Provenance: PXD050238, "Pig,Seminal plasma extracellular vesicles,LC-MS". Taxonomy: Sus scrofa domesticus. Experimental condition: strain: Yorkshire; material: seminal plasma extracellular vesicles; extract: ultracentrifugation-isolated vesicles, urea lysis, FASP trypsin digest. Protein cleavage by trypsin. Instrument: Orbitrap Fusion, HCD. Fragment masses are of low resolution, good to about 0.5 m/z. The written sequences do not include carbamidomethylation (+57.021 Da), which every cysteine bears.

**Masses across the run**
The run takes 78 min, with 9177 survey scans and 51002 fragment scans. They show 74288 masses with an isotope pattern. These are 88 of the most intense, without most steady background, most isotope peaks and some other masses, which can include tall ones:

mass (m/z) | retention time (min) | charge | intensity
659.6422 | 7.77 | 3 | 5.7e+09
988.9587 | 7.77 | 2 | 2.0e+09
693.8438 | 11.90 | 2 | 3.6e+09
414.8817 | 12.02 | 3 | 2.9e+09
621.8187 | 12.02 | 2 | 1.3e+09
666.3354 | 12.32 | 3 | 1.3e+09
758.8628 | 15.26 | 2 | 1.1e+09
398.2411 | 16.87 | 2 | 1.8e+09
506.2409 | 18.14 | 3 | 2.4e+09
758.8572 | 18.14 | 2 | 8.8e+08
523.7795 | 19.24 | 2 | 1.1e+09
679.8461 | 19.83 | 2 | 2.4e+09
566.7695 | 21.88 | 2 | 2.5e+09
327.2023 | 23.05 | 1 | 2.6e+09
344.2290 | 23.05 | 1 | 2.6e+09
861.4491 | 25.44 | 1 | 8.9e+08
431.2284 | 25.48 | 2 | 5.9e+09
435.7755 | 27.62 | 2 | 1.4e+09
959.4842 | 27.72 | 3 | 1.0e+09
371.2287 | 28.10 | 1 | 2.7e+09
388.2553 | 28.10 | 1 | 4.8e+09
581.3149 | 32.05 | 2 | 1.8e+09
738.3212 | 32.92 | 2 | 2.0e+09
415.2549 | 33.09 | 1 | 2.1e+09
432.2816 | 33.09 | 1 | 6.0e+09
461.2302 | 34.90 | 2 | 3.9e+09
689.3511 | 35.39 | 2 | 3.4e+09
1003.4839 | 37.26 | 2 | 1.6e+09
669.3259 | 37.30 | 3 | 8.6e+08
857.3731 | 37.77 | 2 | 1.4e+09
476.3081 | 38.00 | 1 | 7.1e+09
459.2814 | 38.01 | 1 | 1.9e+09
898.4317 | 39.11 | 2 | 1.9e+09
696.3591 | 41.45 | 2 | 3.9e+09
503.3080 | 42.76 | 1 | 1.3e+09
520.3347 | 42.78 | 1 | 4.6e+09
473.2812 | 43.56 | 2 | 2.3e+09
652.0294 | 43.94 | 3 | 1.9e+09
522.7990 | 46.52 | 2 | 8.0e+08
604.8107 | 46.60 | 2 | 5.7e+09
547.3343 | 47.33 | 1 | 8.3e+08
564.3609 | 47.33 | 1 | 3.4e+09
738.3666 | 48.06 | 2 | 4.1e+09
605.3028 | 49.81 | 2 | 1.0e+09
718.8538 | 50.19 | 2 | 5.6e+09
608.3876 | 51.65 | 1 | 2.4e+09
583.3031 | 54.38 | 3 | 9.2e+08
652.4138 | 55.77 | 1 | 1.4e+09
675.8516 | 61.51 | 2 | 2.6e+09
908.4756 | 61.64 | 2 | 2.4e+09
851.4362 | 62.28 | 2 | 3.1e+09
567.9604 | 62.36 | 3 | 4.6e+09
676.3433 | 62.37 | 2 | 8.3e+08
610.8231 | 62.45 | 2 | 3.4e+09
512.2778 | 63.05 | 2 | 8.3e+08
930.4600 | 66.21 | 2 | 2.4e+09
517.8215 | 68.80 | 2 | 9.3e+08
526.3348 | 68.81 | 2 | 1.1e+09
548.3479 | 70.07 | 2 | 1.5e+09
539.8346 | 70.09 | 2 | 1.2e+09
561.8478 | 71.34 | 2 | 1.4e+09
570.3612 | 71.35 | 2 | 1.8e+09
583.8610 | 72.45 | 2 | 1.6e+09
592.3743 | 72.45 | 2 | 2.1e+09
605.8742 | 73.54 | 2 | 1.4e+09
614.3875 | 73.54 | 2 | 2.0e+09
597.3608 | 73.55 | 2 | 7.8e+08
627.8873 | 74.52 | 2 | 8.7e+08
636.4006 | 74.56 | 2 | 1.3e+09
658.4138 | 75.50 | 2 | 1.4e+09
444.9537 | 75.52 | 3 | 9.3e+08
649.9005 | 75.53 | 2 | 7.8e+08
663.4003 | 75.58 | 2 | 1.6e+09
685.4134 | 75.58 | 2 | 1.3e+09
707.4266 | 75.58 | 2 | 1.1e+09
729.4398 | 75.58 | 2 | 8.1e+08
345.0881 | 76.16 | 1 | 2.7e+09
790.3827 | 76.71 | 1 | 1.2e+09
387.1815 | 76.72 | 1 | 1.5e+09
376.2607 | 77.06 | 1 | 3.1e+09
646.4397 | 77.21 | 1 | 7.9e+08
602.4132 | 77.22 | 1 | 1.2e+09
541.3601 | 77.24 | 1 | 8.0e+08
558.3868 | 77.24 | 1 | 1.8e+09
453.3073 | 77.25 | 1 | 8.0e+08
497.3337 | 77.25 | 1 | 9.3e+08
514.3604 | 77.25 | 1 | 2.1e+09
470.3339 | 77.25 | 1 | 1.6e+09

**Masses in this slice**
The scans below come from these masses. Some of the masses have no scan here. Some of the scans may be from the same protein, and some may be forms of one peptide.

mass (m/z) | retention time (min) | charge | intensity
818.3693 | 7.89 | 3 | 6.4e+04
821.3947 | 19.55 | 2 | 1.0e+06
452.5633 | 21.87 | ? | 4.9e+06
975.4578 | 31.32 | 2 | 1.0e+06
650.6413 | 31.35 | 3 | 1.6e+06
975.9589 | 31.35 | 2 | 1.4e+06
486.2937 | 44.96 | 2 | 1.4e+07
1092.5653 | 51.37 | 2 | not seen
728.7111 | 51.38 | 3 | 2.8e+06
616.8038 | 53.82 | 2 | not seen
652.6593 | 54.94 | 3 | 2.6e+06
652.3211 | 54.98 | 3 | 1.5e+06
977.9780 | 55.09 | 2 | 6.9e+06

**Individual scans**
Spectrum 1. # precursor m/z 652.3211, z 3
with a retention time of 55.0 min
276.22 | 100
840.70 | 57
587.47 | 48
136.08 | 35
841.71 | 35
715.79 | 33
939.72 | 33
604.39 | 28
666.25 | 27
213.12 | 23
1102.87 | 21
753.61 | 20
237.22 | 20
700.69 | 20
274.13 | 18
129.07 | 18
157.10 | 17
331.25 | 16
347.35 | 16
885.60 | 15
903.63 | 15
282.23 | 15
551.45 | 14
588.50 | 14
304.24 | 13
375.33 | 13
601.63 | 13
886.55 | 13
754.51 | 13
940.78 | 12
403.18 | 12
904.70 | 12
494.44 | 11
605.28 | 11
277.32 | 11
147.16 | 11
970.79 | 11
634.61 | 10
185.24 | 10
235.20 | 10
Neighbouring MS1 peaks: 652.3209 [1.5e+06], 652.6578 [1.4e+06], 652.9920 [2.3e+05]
Candidate sequences:
#1 LCSENPDSIVSTTGFSIK (0.99)
From: ADP-ribosylation factor-like protein 15 (A0A8D0NIR9)
Assigned peaks: 147.16 is y(1), 274.13 is b(2), 276.22 is y(5)++, 347.35 is y(3), 494.44 is y(4), 551.45 is y(5), 604.39 is b(5), 605.28 is b(5) iso1, 634.61 is y(6)-H2O, 753.61 is y(7), 754.51 is y(7) iso1, 840.70 is y(8), 903.63 is b(8), 939.72 is y(9), 940.78 is y(9) iso1

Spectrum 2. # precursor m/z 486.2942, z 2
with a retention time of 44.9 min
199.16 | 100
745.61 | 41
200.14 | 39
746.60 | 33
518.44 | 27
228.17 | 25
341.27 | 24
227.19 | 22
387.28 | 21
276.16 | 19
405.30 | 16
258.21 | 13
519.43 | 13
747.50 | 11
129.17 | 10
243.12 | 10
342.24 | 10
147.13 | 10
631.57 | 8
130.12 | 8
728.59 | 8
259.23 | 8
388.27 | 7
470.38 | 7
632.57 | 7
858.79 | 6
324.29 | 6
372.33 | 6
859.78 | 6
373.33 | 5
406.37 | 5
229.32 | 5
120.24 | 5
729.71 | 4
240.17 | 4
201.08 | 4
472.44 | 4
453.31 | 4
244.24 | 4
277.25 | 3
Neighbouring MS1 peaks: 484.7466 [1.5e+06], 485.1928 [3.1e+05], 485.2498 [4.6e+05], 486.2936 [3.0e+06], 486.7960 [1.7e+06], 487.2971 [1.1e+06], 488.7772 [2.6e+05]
Candidate sequences:
#1 LINLLEEK (0.99)
From: ADP-ribosylation factor-like protein 15 (A0A8D0NIR9)
Assigned peaks: 129.17 is y(1)-H2O, 147.13 is y(1), 199.16 is a(2), 227.19 is b(2), 258.21 is y(2)-H2O, 276.16 is y(2), 324.29 is b(3)-NH3, 341.27 is b(3), 387.28 is y(3)-H2O, 405.30 is y(3), 406.37 is y(3) iso1, 518.44 is y(4), 631.57 is y(5), 728.59 is y(6)-NH3, 729.71 is y(6)-NH3 iso1, 745.61 is y(6)

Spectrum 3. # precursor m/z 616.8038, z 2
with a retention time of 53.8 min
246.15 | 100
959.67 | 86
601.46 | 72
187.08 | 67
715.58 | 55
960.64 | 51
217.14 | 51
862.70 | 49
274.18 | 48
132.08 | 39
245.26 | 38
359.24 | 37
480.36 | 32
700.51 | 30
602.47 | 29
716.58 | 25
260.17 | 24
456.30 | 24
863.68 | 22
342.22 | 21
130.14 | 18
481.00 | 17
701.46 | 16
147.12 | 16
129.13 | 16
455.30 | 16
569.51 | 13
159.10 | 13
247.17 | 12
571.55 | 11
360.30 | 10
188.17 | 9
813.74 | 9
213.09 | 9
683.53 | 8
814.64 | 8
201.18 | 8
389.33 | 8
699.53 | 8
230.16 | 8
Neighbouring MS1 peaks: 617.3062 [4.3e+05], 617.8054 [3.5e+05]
Candidate sequences:
#1 SWPFNPDEIK (0.99)
From: Ribonuclease T2 (A0A8D1EWP6)
Assigned peaks: 129.13 is y(1)-H2O, 130.14 is y(1)-NH3, 147.12 is y(1), 159.10 is immonium W, 246.15 is a(2), 260.17 is y(2), 274.18 is b(2), 389.33 is y(3), 480.36 is y(8)++, 601.46 is y(5), 602.47 is y(5) iso1, 715.58 is y(6), 716.58 is y(6) iso1, 862.70 is y(7), 863.68 is y(7) iso1, 959.67 is y(8), 960.64 is y(8) iso1

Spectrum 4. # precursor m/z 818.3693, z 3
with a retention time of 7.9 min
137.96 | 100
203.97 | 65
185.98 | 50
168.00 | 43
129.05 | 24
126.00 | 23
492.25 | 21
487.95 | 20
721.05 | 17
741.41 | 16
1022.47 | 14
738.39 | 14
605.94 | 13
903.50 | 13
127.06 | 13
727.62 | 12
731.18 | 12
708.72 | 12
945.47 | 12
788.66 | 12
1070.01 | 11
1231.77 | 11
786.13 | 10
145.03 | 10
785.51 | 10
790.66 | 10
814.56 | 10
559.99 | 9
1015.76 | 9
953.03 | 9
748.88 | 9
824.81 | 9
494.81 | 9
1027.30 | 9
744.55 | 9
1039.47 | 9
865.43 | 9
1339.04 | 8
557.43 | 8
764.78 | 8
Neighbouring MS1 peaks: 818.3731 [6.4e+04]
Candidate sequences: unknown

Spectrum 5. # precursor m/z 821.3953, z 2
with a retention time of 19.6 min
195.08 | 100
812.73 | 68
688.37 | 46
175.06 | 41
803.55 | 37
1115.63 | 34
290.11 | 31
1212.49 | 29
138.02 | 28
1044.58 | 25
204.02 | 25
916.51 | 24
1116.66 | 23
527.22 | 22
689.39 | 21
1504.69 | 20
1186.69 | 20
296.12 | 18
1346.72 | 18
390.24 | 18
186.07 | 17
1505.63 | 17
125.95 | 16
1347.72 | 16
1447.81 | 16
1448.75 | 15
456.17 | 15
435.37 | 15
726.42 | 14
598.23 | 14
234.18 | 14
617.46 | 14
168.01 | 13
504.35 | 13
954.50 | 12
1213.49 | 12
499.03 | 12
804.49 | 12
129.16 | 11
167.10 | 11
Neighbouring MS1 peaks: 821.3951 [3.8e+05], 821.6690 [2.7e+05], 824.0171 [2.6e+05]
Candidate sequences:
#1 HGTCAAQLDALNSQR (0.99)
From: Ribonuclease T2 (A0A8D1EWP6)
Assigned peaks: 167.10 is a(2), 175.06 is y(1), 195.08 is b(2), 296.12 is b(3), 390.24 is y(3), 456.17 is b(4), 504.35 is y(4), 527.22 is b(5), 598.23 is b(6), 617.46 is y(5), 688.37 is y(6), 689.39 is y(6) iso1, 726.42 is b(7), 803.55 is y(7), 804.49 is y(7) iso1, 812.73 is precursor-H2O++, 916.51 is y(8), 954.50 is b(9), 1044.58 is y(9), 1115.63 is y(10), 1116.66 is y(10) iso1, 1186.69 is y(11), 1346.72 is y(12), 1347.72 is y(12) iso1, 1447.81 is y(13), 1448.75 is y(13) iso1, 1504.69 is y(14), 1505.63 is y(14) iso1

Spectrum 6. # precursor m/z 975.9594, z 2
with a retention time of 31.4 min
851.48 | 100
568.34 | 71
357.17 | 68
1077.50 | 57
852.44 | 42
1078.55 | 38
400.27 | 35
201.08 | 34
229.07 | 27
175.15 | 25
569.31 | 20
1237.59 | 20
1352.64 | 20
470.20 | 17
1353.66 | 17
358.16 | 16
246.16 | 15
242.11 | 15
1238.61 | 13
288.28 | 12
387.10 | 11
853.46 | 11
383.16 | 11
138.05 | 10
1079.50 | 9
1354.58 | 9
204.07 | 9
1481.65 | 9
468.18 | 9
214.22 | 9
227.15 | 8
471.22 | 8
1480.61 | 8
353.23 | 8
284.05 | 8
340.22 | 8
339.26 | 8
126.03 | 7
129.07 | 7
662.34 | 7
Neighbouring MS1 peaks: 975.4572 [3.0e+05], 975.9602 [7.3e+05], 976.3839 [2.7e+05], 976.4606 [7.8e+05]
Candidate sequences:
#1 DLQLQDCPEPGEPAPQR picked at isotope +1 (0.99)
From: Ribonuclease T2 (A0A8D1EWP6)
Assigned peaks: 175.15 is y(1), 201.08 is a(2), 229.07 is b(2), 339.26 is b(3)-H2O, 340.22 is b(3)-NH3, 357.17 is b(3), 358.16 is b(3) iso1, 383.16 is y(3)-NH3, 400.27 is y(3), 470.20 is b(4), 568.34 is y(5), 569.31 is y(5) iso1, 851.48 is y(8), 852.44 is y(8) iso1, 1077.50 is y(10), 1078.55 is y(10) iso1, 1237.59 is y(11), 1238.61 is y(11) iso1, 1352.64 is y(12), 1353.66 is y(12) iso1, 1480.61 is y(13), 1481.65 is y(13) iso1

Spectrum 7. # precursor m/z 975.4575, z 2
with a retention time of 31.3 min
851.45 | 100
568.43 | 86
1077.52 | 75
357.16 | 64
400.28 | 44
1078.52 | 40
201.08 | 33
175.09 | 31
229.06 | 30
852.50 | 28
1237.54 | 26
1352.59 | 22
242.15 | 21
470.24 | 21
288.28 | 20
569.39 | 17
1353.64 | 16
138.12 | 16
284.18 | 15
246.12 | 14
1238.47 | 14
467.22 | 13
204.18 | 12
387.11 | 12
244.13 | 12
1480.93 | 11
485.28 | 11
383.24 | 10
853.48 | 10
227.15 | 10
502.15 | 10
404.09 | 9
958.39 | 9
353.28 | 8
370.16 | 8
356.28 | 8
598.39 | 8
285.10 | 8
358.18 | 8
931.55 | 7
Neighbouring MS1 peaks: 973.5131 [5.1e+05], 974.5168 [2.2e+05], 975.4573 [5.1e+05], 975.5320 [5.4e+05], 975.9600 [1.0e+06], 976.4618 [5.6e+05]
Candidate sequences:
#1 DLQLQDCPEPGEPAPQR (0.99)
From: Ribonuclease T2 (A0A8D1EWP6)
Assigned peaks: 175.09 is y(1), 201.08 is a(2), 229.06 is b(2), 357.16 is b(3), 358.18 is b(3) iso1, 383.24 is y(3)-NH3, 400.28 is y(3), 470.24 is b(4), 568.43 is y(5), 569.39 is y(5) iso1, 598.39 is b(5), 851.45 is y(8), 852.50 is y(8) iso1, 1077.52 is y(10), 1078.52 is y(10) iso1, 1237.54 is y(11), 1238.47 is y(11) iso1, 1352.59 is y(12), 1353.64 is y(12) iso1

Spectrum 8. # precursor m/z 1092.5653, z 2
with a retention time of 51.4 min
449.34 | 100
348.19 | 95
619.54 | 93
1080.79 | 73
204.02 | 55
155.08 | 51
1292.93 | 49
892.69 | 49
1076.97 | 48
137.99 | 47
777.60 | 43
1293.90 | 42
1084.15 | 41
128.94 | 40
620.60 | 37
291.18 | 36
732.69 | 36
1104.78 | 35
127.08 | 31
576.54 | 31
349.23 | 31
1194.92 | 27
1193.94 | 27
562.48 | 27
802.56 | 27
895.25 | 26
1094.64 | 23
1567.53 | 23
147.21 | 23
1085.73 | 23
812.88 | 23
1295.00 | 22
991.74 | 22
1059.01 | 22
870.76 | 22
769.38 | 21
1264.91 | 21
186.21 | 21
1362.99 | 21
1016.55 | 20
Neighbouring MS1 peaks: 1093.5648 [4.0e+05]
Candidate sequences:
#1 GPPPARPEYDLVCIGLTGSGK (0.99)
From: ADP-ribosylation factor-like protein 15 (A0A8D0NIR9)
Assigned peaks: 127.08 is a(2), 147.21 is y(1), 155.08 is b(2), 186.21 is y(2)-H2O, 204.02 is y(2), 291.18 is y(3), 348.19 is y(4), 449.34 is y(5), 562.48 is y(6), 576.54 is b(6), 619.54 is y(7), 620.60 is y(7) iso1, 732.69 is y(8), 802.56 is b(8), 892.69 is y(9), 991.74 is y(10), 1080.79 is b(10), 1104.78 is y(11), 1193.94 is b(11), 1264.91 is a(12), 1292.93 is b(12), 1293.90 is b(12) iso1

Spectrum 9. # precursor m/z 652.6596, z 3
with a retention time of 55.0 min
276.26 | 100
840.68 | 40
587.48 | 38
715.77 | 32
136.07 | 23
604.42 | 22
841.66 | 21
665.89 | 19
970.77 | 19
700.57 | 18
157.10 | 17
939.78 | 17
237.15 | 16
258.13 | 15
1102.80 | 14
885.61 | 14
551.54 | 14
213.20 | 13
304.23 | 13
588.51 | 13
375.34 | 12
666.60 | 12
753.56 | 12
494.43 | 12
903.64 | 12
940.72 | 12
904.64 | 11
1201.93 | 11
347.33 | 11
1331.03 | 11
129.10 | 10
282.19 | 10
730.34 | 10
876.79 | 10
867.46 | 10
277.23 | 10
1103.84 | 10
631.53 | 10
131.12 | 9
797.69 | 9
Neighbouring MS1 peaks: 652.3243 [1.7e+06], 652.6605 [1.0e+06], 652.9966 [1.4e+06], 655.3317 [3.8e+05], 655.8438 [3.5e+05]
Candidate sequences:
#1 LCSENPDSIVSTTGFSIK picked at isotope +1 (0.90)
From: ADP-ribosylation factor-like protein 15 (A0A8D0NIR9)
Assigned peaks: 276.26 is y(5)++, 347.33 is y(3), 494.43 is y(4), 551.54 is y(5), 587.48 is b(5)-NH3, 588.51 is b(5)-NH3 iso1, 604.42 is b(5), 753.56 is y(7), 840.68 is y(8), 885.61 is b(8)-H2O, 903.64 is b(8), 939.78 is y(9), 940.72 is y(9) iso1

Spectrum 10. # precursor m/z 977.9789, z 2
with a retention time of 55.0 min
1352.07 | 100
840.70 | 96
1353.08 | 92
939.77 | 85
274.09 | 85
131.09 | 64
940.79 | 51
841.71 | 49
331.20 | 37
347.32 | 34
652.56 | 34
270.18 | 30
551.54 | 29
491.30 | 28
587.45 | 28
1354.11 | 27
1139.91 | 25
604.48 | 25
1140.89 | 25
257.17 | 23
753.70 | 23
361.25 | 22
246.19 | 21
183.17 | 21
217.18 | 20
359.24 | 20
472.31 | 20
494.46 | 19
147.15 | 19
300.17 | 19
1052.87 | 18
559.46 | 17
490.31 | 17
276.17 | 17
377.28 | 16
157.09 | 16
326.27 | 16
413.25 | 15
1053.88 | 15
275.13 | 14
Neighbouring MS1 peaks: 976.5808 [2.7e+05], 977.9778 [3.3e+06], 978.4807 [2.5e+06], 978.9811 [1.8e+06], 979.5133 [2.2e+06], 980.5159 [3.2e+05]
The same neutral mass as scan 1, in a different charge state and at about the same time. The peaks in common include scan 1's b(5), y(1), y(3), y(4), y(5), y(7), y(8) and y(9).
Candidate sequences:
#1 LCSENPDSIVSTTGFSIK (0.99)
From: ADP-ribosylation factor-like protein 15 (A0A8D0NIR9)
Assigned peaks: 147.15 is y(1), 246.19 is a(2), 274.09 is b(2), 347.32 is y(3), 361.25 is b(3), 472.31 is b(4)-H2O, 490.31 is b(4), 494.46 is y(4), 551.54 is y(5), 587.45 is b(5)-NH3, 604.48 is b(5), 652.56 is y(6), 753.70 is y(7), 840.70 is y(8), 841.71 is y(8) iso1, 939.77 is y(9), 940.79 is y(9) iso1, 1052.87 is y(10), 1139.91 is y(11), 1352.07 is y(13), 1353.08 is y(13) iso1

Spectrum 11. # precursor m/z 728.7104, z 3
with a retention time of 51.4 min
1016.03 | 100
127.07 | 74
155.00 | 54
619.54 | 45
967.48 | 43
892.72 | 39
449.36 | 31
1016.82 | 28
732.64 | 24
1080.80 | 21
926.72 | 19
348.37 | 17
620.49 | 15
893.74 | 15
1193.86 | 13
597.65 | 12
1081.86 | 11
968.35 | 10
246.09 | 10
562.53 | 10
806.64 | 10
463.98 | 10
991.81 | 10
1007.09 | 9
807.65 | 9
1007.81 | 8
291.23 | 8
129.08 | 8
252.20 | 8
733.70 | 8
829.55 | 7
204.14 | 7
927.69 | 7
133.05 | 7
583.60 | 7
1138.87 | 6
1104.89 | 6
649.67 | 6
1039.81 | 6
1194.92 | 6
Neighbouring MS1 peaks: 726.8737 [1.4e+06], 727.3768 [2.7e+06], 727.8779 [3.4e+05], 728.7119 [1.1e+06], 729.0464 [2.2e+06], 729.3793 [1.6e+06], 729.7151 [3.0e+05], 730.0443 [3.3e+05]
The same neutral mass as scan 8, at another charge and at about the same time. Shared peaks include scan 8's y(4), y(5), y(6), y(7), y(8), y(9), y(10) and y(11).
Candidate sequences:
#1 GPPPARPEYDLVCIGLTGSGK (0.99)
From: ADP-ribosylation factor-like protein 15 (A0A8D0NIR9)
Assigned peaks: 127.07 is a(2) or b(3)++, 155.00 is b(2), 204.14 is y(2), 252.20 is b(3), 291.23 is y(3), 348.37 is y(4), 449.36 is y(5), 562.53 is y(6), 597.65 is b(11)++, 619.54 is y(7), 620.49 is y(7) iso1, 732.64 is y(8), 733.70 is y(8) iso1, 892.72 is y(9), 893.74 is y(9) iso1, 967.48 is y(18)++, 991.81 is y(10), 1080.80 is b(10), 1081.86 is b(10) iso1, 1104.89 is y(11), 1193.86 is b(11), 1194.92 is b(11) iso1

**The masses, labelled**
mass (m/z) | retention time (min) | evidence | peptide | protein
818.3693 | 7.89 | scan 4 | unknown | -
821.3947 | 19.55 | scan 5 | HGTCAAQLDALNSQR | Ribonuclease T2 (A0A8D1EWP6)
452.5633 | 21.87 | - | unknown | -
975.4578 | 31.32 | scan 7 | DLQLQDCPEPGEPAPQR | Ribonuclease T2 (A0A8D1EWP6)
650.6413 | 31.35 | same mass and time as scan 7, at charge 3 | DLQLQDCPEPGEPAPQR | Ribonuclease T2 (A0A8D1EWP6)
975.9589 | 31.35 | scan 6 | DLQLQDCPEPGEPAPQR picked at isotope +1 | Ribonuclease T2 (A0A8D1EWP6)
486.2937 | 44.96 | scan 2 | LINLLEEK | ADP-ribosylation factor-like protein 15 (A0A8D0NIR9)
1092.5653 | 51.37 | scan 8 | GPPPARPEYDLVCIGLTGSGK | ADP-ribosylation factor-like protein 15 (A0A8D0NIR9)
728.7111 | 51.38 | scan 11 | GPPPARPEYDLVCIGLTGSGK | ADP-ribosylation factor-like protein 15 (A0A8D0NIR9)
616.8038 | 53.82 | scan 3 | SWPFNPDEIK | Ribonuclease T2 (A0A8D1EWP6)
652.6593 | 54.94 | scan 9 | LCSENPDSIVSTTGFSIK picked at isotope +1 | ADP-ribosylation factor-like protein 15 (A0A8D0NIR9)
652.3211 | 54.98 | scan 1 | LCSENPDSIVSTTGFSIK | ADP-ribosylation factor-like protein 15 (A0A8D0NIR9)
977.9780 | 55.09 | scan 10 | LCSENPDSIVSTTGFSIK | ADP-ribosylation factor-like protein 15 (A0A8D0NIR9)

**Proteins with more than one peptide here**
- Scans 1, 2, 8, 9, 10 and 11: 3 peptides of ADP-ribosylation factor-like protein 15 (A0A8D0NIR9). These scans cover residues 9-29, 36-53 and 174-181 of its 188 residues.
- Scans 3, 5, 6 and 7: 3 peptides of Ribonuclease T2 (A0A8D1EWP6). These scans cover residues 187-196, 228-242 and 316-332 of its 363 residues.